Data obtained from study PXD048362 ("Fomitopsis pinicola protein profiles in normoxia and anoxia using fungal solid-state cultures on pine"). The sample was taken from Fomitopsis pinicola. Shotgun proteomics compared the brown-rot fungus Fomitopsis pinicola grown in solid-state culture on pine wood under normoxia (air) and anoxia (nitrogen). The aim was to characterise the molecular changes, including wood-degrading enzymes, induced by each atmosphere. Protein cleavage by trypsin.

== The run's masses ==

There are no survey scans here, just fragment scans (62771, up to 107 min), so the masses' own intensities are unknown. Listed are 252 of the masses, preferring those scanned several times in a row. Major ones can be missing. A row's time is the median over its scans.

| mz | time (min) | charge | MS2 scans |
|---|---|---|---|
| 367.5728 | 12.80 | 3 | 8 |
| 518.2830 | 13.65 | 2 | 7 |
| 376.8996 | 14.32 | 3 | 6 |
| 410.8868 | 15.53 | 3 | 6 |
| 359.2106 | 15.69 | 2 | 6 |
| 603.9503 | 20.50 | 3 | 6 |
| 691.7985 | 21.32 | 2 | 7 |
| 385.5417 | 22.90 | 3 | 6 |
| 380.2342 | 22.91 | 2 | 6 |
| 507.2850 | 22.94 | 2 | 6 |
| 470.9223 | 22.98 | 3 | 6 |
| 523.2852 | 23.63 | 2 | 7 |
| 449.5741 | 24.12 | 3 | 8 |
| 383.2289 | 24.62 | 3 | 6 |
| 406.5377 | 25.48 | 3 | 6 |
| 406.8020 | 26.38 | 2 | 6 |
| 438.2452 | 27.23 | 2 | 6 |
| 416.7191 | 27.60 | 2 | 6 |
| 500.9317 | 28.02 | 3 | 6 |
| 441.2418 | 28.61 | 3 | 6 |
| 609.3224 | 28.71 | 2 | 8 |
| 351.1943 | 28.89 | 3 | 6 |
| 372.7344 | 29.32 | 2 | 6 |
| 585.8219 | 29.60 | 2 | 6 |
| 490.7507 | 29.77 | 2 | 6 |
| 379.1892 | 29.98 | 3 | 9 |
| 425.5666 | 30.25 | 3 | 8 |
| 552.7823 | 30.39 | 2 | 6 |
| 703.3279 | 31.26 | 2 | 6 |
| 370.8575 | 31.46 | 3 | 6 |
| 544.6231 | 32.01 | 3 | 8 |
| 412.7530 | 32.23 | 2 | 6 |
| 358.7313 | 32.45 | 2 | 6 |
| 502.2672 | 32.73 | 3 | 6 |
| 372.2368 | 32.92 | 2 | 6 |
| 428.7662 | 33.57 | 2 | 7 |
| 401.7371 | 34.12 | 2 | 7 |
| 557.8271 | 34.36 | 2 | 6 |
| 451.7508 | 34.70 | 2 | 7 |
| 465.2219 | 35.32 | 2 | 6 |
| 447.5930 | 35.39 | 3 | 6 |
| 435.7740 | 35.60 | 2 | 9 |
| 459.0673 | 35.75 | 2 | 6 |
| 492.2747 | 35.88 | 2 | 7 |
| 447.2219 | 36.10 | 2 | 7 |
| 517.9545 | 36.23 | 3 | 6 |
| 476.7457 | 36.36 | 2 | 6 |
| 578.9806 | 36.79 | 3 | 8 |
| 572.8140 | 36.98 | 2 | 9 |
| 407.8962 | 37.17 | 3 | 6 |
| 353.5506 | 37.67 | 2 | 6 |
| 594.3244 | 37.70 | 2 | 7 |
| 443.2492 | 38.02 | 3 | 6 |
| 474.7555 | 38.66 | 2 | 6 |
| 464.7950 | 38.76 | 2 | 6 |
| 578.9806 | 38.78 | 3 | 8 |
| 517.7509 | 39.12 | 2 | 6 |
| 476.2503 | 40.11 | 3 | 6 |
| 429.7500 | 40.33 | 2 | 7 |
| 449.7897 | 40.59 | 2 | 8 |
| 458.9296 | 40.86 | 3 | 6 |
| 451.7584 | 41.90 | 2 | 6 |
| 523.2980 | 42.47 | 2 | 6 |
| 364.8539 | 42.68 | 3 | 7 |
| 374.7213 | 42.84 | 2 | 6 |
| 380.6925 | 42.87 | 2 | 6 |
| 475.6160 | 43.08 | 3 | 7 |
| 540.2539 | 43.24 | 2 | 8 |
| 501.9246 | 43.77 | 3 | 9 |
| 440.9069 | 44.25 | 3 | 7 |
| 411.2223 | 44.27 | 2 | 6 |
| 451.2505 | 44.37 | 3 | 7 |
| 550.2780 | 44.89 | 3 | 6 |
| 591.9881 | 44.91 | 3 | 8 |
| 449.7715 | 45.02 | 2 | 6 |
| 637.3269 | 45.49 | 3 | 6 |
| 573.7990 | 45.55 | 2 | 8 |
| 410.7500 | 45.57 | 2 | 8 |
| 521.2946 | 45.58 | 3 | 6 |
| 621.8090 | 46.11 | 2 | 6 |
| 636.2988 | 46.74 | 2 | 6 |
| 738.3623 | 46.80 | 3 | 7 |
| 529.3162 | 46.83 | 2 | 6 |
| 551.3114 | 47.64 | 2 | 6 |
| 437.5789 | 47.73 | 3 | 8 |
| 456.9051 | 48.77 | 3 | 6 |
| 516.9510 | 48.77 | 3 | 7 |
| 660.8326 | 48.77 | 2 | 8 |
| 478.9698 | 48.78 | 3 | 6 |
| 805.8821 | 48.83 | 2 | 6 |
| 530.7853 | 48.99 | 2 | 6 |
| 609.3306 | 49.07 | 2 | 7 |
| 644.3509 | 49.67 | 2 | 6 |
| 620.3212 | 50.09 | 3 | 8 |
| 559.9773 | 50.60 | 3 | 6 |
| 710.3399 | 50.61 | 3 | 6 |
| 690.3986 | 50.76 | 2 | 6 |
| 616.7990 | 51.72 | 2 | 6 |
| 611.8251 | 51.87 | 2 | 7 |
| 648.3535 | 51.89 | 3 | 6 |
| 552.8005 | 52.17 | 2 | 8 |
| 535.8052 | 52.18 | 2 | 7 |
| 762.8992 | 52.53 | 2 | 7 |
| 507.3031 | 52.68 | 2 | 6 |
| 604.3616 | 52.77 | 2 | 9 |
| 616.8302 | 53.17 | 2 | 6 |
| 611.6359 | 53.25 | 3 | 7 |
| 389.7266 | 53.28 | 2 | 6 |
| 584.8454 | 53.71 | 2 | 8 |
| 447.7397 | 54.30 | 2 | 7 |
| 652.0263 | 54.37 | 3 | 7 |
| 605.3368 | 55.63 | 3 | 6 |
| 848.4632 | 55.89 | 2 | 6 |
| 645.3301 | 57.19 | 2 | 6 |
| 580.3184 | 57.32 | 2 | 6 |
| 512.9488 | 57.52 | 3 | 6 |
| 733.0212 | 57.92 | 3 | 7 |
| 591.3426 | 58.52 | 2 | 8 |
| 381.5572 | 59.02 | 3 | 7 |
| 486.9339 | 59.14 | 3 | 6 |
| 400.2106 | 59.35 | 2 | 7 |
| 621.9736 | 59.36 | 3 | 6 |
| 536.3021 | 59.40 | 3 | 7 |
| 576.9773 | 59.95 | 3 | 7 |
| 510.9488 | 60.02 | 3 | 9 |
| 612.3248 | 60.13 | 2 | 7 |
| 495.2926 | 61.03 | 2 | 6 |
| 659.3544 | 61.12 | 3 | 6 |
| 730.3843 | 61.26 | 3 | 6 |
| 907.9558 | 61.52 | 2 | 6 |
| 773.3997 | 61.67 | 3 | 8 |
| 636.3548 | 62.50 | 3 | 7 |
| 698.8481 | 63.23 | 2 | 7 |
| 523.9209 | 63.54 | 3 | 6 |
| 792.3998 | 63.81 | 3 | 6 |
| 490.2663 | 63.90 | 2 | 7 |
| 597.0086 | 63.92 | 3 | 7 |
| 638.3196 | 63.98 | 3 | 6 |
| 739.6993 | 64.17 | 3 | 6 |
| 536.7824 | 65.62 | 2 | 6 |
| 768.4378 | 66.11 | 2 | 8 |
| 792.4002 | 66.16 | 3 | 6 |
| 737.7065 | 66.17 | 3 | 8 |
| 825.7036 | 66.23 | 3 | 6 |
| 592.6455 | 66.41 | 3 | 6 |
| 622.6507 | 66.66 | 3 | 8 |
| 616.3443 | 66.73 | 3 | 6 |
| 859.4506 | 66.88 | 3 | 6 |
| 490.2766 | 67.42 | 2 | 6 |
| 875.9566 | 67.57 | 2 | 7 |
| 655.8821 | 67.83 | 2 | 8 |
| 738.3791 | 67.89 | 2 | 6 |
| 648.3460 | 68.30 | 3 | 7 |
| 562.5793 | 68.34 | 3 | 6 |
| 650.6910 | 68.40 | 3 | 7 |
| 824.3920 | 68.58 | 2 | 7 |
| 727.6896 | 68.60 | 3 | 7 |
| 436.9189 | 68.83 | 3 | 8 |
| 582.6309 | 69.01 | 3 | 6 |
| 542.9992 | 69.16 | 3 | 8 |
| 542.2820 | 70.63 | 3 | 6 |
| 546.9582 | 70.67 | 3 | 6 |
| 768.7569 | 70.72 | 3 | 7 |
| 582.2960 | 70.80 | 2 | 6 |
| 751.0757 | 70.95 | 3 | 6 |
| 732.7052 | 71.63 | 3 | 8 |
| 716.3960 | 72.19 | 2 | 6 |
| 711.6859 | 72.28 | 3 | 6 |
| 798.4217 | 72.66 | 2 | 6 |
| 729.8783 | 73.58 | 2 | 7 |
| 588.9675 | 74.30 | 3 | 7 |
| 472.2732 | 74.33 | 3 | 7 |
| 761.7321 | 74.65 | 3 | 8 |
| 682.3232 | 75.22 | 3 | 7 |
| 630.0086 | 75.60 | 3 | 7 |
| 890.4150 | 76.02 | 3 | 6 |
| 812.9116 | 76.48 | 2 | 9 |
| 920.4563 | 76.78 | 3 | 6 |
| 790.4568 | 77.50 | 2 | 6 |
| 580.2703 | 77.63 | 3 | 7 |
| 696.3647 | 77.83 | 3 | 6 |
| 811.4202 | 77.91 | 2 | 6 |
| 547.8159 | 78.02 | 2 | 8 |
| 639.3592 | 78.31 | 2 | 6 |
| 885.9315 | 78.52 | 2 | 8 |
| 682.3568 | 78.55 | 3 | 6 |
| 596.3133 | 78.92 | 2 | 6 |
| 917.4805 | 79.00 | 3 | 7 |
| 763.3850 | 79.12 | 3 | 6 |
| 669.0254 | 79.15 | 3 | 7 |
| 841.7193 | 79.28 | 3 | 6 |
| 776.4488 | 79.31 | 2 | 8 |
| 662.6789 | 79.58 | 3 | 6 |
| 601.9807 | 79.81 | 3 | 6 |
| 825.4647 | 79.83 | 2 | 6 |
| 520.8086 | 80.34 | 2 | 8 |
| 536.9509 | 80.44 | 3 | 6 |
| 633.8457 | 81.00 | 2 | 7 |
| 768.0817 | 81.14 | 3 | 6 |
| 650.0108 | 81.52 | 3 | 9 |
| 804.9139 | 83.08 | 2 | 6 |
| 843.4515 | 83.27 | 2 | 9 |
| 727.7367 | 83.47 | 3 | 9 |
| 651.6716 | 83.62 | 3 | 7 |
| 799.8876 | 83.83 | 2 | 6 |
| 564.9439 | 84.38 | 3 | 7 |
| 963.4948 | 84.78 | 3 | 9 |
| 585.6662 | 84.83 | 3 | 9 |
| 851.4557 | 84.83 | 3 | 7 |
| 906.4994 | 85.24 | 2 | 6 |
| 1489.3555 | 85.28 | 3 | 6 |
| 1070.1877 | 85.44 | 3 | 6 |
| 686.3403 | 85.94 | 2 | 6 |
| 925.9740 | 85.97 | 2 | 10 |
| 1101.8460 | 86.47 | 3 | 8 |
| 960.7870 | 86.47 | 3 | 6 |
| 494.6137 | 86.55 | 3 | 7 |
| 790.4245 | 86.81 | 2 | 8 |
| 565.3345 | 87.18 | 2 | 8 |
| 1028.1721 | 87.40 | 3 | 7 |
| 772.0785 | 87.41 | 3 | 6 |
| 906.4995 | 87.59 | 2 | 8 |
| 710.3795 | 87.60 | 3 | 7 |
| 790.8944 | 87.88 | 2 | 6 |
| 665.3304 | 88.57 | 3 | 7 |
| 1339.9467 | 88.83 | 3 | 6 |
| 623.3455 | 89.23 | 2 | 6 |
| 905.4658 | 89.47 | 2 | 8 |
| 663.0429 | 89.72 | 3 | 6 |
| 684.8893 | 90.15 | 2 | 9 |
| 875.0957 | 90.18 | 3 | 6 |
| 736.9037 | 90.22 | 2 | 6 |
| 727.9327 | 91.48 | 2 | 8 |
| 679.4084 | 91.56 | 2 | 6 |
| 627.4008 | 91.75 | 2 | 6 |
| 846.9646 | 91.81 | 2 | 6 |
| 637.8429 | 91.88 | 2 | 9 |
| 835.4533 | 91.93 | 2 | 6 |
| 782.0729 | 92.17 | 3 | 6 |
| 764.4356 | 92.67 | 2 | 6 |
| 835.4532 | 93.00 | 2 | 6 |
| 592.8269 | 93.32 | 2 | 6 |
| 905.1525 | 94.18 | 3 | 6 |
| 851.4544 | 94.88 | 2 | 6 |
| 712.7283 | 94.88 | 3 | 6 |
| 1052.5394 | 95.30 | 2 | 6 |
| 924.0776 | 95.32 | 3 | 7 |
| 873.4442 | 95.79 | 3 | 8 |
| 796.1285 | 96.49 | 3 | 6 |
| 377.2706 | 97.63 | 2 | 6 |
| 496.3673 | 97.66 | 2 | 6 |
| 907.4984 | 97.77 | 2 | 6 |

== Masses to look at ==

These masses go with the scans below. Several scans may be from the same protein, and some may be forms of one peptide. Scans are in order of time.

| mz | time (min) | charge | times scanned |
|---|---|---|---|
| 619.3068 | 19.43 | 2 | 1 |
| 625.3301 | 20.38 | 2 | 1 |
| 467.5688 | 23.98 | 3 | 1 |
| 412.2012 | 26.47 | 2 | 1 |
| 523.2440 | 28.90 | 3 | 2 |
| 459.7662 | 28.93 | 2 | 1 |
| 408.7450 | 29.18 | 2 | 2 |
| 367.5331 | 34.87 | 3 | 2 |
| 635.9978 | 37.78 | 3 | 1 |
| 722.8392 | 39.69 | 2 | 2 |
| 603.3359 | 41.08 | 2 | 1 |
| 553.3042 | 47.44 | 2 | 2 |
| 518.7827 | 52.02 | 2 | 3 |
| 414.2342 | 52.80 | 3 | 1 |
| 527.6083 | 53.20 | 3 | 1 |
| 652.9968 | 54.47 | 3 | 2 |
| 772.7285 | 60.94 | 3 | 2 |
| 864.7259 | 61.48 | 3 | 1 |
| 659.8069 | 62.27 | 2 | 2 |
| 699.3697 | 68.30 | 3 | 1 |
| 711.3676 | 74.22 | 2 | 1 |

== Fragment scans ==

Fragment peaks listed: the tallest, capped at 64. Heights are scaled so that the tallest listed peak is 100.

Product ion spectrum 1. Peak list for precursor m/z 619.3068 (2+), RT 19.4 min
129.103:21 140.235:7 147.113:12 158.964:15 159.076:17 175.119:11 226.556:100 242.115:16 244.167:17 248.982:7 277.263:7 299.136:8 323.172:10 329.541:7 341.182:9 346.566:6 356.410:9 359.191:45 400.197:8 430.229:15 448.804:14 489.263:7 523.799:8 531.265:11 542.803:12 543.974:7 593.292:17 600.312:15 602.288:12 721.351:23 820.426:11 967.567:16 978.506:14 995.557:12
Proposed peptide: ASTGTVQYAPDK (prob. 0.99)
Protein: Clathrin adaptor mu subunit (FOMPIDRAFT_146632, S8EU79, Fomitopsis schrenkii)
Matched peaks: 129.103 = y1-18 | 147.113 = y1 | 159.076 = b2 | 242.115 = b3-18 | 299.136 = b4-18 | 341.182 = y3-18 | 359.191 = y3 | 430.229 = y4 | 531.265 = y10-18(2+) | 593.292 = y5 | 721.351 = y6 | 820.426 = y7

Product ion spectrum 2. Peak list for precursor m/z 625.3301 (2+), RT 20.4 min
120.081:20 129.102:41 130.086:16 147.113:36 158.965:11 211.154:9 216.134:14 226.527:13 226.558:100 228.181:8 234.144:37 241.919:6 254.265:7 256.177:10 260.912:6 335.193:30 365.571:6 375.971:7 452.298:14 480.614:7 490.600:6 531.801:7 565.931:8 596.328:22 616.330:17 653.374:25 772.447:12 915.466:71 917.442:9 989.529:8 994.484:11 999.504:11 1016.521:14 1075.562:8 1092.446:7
Proposed peptide: unidentified

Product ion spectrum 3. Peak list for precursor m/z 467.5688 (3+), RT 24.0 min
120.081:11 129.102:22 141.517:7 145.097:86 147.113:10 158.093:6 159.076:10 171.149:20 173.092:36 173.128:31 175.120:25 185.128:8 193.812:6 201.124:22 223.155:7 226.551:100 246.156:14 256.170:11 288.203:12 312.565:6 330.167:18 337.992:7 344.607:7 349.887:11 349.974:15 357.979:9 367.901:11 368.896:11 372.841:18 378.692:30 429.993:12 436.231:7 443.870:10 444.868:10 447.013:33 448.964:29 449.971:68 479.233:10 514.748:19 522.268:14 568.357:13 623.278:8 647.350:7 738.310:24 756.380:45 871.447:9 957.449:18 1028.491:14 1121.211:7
Proposed peptide: TASLASNPHFEAR (prob. 0.99)
Protein: Myosin-1 (FOMPIDRAFT_1025302, S8FE74, Fomitopsis schrenkii)
Matched peaks: 120.081 = imm. F | 145.097 = a2 | 158.093 = y1-17 | 173.092 = b2 | 175.120 = y1 | 246.156 = y2 | 330.167 = y5(2+) | 378.692 = y6(2+) | 479.233 = y8(2+) | 514.748 = y9(2+) | 522.268 = y4 | 756.380 = y6 | 957.449 = y8 | 1028.491 = y9

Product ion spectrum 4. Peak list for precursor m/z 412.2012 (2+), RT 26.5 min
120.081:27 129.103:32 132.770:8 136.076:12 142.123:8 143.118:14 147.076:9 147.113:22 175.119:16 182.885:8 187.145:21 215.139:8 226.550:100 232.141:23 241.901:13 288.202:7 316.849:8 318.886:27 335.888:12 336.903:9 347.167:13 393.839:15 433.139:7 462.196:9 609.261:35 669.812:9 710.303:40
Proposed peptide: ITFDDGR (prob. 0.99)
Protein: Vacuolar protein sorting/targeting protein 10 (FOMPIDRAFT_101305, S8F7V6, Fomitopsis schrenkii)
Matched peaks: 120.081 = imm. F | 175.119 = y1 | 187.145 = a2 | 215.139 = b2 | 232.141 = y2 | 347.167 = y3 | 462.196 = y4 | 609.261 = y5 | 710.303 = y6

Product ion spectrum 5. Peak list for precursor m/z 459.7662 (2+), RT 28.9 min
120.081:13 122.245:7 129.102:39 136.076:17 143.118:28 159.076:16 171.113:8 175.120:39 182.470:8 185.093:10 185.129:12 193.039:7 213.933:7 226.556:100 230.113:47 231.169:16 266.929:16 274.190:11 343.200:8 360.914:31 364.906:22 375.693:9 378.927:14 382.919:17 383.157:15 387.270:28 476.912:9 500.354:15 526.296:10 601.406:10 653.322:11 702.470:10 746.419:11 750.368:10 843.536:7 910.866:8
Proposed peptide: ESTTILVR (prob. 0.99)
Protein: Vacuolar protein sorting/targeting protein 10 (FOMPIDRAFT_101305, S8F7V6, Fomitopsis schrenkii)
Matched peaks: 175.120 = y1 | 274.190 = y2 | 387.270 = y3 | 500.354 = y4 | 601.406 = y5

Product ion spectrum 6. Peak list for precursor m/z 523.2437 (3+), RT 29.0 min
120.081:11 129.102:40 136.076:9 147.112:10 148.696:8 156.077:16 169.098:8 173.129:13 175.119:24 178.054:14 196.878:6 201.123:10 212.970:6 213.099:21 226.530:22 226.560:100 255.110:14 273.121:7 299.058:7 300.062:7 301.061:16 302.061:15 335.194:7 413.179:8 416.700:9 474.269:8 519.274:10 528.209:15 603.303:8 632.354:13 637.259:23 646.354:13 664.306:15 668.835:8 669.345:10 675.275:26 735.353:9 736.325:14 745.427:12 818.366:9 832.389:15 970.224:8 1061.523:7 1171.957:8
Proposed peptide: SYRDDVPASC(+57.02)IER (prob. 0.90)
Protein: Clathrin adaptor mu subunit (FOMPIDRAFT_146632, S8EU79, Fomitopsis schrenkii)
Matched peaks: 136.076 = imm. Y | 175.119 = y1 | 416.700 = y7(2+) | 637.259 = b5 | 664.306 = y5 | 735.353 = y6 | 736.325 = b6 | 832.389 = y7

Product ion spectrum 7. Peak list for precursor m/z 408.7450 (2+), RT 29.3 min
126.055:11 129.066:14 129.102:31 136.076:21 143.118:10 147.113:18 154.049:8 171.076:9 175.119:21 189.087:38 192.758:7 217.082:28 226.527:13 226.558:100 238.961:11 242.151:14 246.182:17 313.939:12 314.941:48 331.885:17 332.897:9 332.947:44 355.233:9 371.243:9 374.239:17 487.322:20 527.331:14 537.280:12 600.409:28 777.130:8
Proposed peptide: SEILGAVK (prob. 0.99)
Protein: Clathrin adaptor mu subunit (FOMPIDRAFT_146632, S8EU79, Fomitopsis schrenkii)
Matched peaks: 129.102 = y1-18 | 147.113 = y1 | 189.087 = a2 | 217.082 = b2 | 242.151 = int LGA | 246.182 = y2 | 355.233 = int ILGA | 374.239 = y4 | 487.322 = y5 | 600.409 = y6

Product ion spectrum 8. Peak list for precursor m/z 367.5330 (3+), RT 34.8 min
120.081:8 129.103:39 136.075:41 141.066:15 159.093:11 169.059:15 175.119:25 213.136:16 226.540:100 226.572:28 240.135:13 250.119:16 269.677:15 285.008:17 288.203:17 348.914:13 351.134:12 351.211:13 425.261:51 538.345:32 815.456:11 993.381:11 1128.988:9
Proposed peptide: EGVNYLHIR (prob. 0.99)
Protein: Clathrin adaptor mu subunit (FOMPIDRAFT_146632, S8EU79, Fomitopsis schrenkii)
Matched peaks: 136.075 = imm. Y | 169.059 = b2-18 | 175.119 = y1 | 213.136 = y3(2+) | 269.677 = y4(2+) | 288.203 = y2 | 351.211 = y5(2+) | 425.261 = y3 | 538.345 = y4 | 815.456 = y6

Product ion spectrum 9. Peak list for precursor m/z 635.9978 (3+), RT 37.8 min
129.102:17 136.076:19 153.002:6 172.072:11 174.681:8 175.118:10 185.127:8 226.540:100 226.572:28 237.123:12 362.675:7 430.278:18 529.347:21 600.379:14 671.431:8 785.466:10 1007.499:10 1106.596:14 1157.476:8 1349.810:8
Proposed peptide: NGDTANKVGTYNAAVLAAR (prob. 0.90)
Protein: Methylthioribose-1-phosphate isomerase (MRI1, S8DYY0, Fomitopsis schrenkii)
Matched peaks: 136.076 = imm. Y | 172.072 = b2 | 175.118 = y1 | 430.278 = y4 | 529.347 = y5 | 600.379 = y6 | 671.431 = y7 | 785.466 = y8 | 1106.596 = y11

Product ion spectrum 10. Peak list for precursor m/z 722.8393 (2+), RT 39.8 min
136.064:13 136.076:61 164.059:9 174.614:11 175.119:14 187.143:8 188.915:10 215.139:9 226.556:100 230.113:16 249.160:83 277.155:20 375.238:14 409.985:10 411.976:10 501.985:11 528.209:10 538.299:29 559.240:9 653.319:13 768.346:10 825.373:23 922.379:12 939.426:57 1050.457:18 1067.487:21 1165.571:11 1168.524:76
Proposed peptide: YITQNGDDYSLR (prob. 0.99)
Protein: Clathrin adaptor mu subunit (FOMPIDRAFT_146632, S8EU79, Fomitopsis schrenkii)
Matched peaks: 136.076 = imm. Y | 175.119 = y1 | 187.143 = int IT-28 | 215.139 = int IT | 230.113 = int TQ | 249.160 = a2 | 277.155 = b2 | 375.238 = y3 | 538.299 = y4 | 653.319 = y5 | 768.346 = y6 | 825.373 = y7 | 922.379 = y8-17 | 939.426 = y8 | 1050.457 = y9-17 | 1067.487 = y9 | 1168.524 = y10

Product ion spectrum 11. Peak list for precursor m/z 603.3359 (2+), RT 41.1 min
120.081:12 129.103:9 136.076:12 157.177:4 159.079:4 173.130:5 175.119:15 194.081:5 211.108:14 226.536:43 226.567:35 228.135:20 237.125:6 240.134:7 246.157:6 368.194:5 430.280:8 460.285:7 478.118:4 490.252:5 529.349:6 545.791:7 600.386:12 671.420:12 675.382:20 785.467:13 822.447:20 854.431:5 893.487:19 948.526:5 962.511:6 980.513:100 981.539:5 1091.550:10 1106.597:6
Against scan 9, this peptide measures about 700.31 Da lighter. The peaks in common include that scan's y1, y4, y5, y6, y7, y8 and y11.
Proposed peptide: VGTYNAAVLAAR (prob. 0.99)
Protein: Methylthioribose-1-phosphate isomerase (MRI1, S8DYY0, Fomitopsis schrenkii)
Matched peaks: 129.103 = a2 | 136.076 = imm. Y | 175.119 = y1 | 240.134 = b3-18 | 246.157 = y2 | 430.280 = y4 | 529.349 = y5 | 600.386 = y6 | 671.420 = y7 | 785.467 = y8 | 948.526 = y9 | 1106.597 = y11

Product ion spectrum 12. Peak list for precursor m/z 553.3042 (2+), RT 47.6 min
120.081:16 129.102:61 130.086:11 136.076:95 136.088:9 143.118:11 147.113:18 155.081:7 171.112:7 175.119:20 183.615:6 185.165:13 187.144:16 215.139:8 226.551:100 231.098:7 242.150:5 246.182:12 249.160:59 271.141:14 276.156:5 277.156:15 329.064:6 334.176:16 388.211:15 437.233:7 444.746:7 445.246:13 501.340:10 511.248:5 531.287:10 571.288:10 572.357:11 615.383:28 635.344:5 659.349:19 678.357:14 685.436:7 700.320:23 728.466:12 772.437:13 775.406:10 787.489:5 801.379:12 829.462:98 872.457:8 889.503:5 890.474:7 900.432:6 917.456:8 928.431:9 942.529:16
Proposed peptide: YLGLQENIR (prob. 0.99)
Protein: Myosin-1 (FOMPIDRAFT_1025302, S8FE74, Fomitopsis schrenkii)
Matched peaks: 136.076 = imm. Y | 143.118 = int LG-28 | 171.112 = int LG | 175.119 = y1 | 242.150 = int LQ | 249.160 = a2 | 277.156 = b2 | 334.176 = b3 | 531.287 = y4 | 659.349 = y5 | 772.437 = y6 | 801.379 = b7-17 | 829.462 = y7 | 942.529 = y8

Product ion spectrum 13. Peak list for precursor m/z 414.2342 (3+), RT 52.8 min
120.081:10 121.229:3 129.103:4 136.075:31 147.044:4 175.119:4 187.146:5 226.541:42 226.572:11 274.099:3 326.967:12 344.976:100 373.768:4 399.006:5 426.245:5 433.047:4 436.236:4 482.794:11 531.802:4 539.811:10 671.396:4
Proposed peptide: no confident match

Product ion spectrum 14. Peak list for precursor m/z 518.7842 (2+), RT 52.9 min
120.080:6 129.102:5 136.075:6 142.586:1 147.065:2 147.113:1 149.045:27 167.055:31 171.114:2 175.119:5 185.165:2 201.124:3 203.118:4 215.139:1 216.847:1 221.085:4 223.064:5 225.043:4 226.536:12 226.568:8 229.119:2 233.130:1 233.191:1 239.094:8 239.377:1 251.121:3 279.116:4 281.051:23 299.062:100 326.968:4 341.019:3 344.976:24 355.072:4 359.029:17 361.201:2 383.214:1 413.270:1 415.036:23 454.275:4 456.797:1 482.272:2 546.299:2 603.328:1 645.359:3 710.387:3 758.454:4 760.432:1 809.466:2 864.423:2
Proposed peptide: FMLVGQVSR (prob. 0.90)
Protein: Vacuolar protein sorting/targeting protein 10 (FOMPIDRAFT_101305, S8F7V6, Fomitopsis schrenkii)
Matched peaks: 120.080 = imm. F | 175.119 = y1 | 251.121 = a2 | 279.116 = b2 | 546.299 = y5 | 645.359 = y6 | 758.454 = y7

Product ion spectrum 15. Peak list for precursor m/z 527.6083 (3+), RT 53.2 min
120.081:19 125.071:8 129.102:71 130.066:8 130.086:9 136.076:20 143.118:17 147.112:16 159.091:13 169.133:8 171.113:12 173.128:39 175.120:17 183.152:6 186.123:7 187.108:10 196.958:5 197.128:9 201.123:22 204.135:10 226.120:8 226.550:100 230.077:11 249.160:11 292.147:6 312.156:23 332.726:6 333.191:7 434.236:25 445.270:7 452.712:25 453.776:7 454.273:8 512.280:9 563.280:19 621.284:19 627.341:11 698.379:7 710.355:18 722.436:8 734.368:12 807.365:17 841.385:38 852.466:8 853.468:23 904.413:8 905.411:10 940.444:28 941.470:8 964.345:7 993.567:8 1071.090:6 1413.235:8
Proposed peptide: LGLNDKVMFETTGR (prob. 0.99)
Protein: Clathrin adaptor mu subunit (FOMPIDRAFT_146632, S8EU79, Fomitopsis schrenkii)
Matched peaks: 120.081 = imm. F | 143.118 = a2 | 171.113 = b2 | 175.120 = y1 | 333.191 = y3 | 434.236 = y4 | 563.280 = y5 | 710.355 = y6 | 734.368 = y13(2+) | 841.385 = y7 | 853.468 = b8-18

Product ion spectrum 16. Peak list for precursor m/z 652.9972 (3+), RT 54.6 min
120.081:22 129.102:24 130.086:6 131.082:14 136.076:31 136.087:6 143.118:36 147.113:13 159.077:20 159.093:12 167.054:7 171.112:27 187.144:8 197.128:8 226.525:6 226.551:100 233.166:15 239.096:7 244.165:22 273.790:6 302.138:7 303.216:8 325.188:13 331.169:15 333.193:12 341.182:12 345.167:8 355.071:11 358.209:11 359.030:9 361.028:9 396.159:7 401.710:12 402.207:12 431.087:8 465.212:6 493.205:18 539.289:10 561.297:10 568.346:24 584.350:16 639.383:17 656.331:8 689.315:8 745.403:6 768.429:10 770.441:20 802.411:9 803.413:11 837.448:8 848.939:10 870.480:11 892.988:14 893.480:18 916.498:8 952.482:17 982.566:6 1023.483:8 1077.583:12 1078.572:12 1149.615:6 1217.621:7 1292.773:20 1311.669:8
Proposed peptide: ASTGTVQYAPDKSAFVWK selected as M+1 (prob. 0.65); else ASTGTVQ(+0.98)YAPDKSAFVWK (prob. 0.05)
Deamidation and a 13C precursor both add about 1 Da.
Protein: Clathrin adaptor mu subunit (FOMPIDRAFT_146632, S8EU79, Fomitopsis schrenkii), if the peptide is right
Matched peaks (best match): 120.081 = imm. F | 129.102 = y1-18 | 130.086 = y1-17 | 131.082 = a2 | 136.076 = imm. Y | 147.113 = y1 | 159.077 = b2 | 159.093 = imm. W | 333.193 = y2 | 341.182 = int PDK | 539.289 = y9(2+) | 656.331 = y11(2+) | 803.413 = b16-18(2+) | 848.939 = y15(2+) | 1077.583 = y9 | 1311.669 = y11

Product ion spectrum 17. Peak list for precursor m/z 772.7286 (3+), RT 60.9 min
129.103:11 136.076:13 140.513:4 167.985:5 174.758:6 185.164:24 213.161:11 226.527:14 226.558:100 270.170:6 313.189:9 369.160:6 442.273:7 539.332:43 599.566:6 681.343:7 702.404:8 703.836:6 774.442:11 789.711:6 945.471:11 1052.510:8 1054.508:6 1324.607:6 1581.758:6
Proposed peptide: unidentified

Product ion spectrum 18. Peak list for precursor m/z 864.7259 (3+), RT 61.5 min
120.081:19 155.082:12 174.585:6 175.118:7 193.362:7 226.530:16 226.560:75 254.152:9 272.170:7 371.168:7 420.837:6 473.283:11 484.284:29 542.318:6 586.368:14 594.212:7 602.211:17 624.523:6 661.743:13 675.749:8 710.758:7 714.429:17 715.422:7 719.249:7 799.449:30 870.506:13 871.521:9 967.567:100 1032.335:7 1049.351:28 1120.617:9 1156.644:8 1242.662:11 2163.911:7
Proposed peptide: unassigned

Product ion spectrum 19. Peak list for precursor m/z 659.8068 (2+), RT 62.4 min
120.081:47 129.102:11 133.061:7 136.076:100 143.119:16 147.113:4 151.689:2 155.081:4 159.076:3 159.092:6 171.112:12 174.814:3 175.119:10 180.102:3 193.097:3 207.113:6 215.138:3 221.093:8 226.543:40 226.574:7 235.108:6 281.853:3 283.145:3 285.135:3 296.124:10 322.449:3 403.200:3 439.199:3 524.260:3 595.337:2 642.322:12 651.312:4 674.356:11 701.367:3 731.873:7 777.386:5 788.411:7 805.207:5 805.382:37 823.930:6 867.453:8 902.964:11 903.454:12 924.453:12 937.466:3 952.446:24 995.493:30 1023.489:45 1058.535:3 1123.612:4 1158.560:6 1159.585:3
Proposed peptide: not identified

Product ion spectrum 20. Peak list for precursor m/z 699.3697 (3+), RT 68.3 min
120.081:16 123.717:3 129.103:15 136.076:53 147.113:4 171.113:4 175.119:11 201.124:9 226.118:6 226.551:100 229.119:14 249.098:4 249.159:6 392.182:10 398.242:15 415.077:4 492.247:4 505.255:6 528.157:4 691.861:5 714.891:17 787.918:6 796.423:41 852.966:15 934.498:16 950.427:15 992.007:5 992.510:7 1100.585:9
Proposed peptide: LN(+0.98)YLYTARPTAVNLGAAMR (prob. 0.90)
Protein: Methylthioribose-1-phosphate isomerase (MRI1, S8DYY0, Fomitopsis schrenkii)
Matched peaks: 136.076 = imm. Y | 171.113 = int AV | 175.119 = y1 | 201.124 = a2 | 229.119 = b2 | 392.182 = b3 | 398.242 = int AVNL | 505.255 = y5 | 714.891 = y14(2+) | 787.918 = b14-17(2+) | 796.423 = b14(2+) | 852.966 = y16(2+) | 934.498 = y17(2+) | 992.007 = y18(2+) | 992.510 = y18(2+) M+1 | 1100.585 = y11

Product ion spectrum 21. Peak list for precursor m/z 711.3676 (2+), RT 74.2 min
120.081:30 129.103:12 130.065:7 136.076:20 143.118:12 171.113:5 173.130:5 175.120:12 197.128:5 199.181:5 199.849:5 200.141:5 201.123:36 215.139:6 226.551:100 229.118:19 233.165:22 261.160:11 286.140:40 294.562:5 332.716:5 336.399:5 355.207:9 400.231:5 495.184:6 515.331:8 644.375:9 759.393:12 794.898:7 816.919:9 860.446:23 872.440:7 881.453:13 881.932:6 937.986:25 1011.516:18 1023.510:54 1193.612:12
Proposed peptide: DLGIYTDEVLQR (prob. 0.99)
Protein: Myosin-1 (FOMPIDRAFT_1025302, S8FE74, Fomitopsis schrenkii)
Matched peaks: 136.076 = imm. Y | 143.118 = int LG-28 | 171.113 = int LG | 175.120 = y1 | 201.123 = a2 | 229.118 = b2 | 286.140 = b3 | 515.331 = y4 | 644.375 = y5 | 759.393 = y6 | 860.446 = y7 | 1023.510 = y8 | 1193.612 = y10

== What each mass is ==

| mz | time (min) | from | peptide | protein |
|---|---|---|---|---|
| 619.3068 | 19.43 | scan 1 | ASTGTVQYAPDK | Clathrin adaptor mu subunit (S8EU79) |
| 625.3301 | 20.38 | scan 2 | not assigned | - |
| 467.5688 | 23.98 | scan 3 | TASLASNPHFEAR | Myosin-1 (S8FE74) |
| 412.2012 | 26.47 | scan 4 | ITFDDGR | Vacuolar protein sorting/targeting protein 10 (S8F7V6) |
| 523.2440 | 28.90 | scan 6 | SYRDDVPASC(+57.02)IER | Clathrin adaptor mu subunit (S8EU79) |
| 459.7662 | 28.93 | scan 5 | ESTTILVR | Vacuolar protein sorting/targeting protein 10 (S8F7V6) |
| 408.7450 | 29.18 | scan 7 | SEILGAVK | Clathrin adaptor mu subunit (S8EU79) |
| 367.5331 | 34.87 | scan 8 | EGVNYLHIR | Clathrin adaptor mu subunit (S8EU79) |
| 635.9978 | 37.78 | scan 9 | NGDTANKVGTYNAAVLAAR | MRI1 |
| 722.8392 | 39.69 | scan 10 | YITQNGDDYSLR | Clathrin adaptor mu subunit (S8EU79) |
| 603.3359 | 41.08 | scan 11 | VGTYNAAVLAAR | MRI1 |
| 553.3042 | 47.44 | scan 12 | YLGLQENIR | Myosin-1 (S8FE74) |
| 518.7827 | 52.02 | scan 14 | FMLVGQVSR | Vacuolar protein sorting/targeting protein 10 (S8F7V6) |
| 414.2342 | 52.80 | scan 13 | not assigned | - |
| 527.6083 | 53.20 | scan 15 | LGLNDKVMFETTGR | Clathrin adaptor mu subunit (S8EU79) |
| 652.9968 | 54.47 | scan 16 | ASTGTVQYAPDKSAFVWK selected as M+1 (uncertain) | Clathrin adaptor mu subunit (S8EU79), if the peptide is right |
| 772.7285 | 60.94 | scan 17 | not assigned | - |
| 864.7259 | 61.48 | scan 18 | not assigned | - |
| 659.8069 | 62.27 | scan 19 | not assigned | - |
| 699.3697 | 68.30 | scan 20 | LN(+0.98)YLYTARPTAVNLGAAMR | MRI1 |
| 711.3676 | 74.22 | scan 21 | DLGIYTDEVLQR | Myosin-1 (S8FE74) |

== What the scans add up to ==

- Scans 1, 6, 7, 8, 10 and 15: 6 peptides of Clathrin adaptor mu subunit (FOMPIDRAFT_146632, S8EU79, Fomitopsis schrenkii). These scans cover residues 19-31, 53-61, 191-198, 211-224, 327-338 and 413-424 of its 437 residues. Scan 16 may belong here too.
- Scans 3, 12 and 21: 3 peptides of Myosin-1 (FOMPIDRAFT_1025302, S8FE74, Fomitopsis schrenkii). These scans cover residues 83-94, 507-519 and 630-638 of its 1287 residues.
- Scans 4, 5 and 14: 3 peptides of Vacuolar protein sorting/targeting protein 10 (FOMPIDRAFT_101305, S8F7V6, Fomitopsis schrenkii). These scans cover residues 390-396, 536-544 and 719-726 of its 1460 residues.
- Scans 9, 11 and 20: 3 peptides of Methylthioribose-1-phosphate isomerase (MRI1, S8DYY0, Fomitopsis schrenkii). These scans cover residues 90-108 and 262-280 of its 385 residues.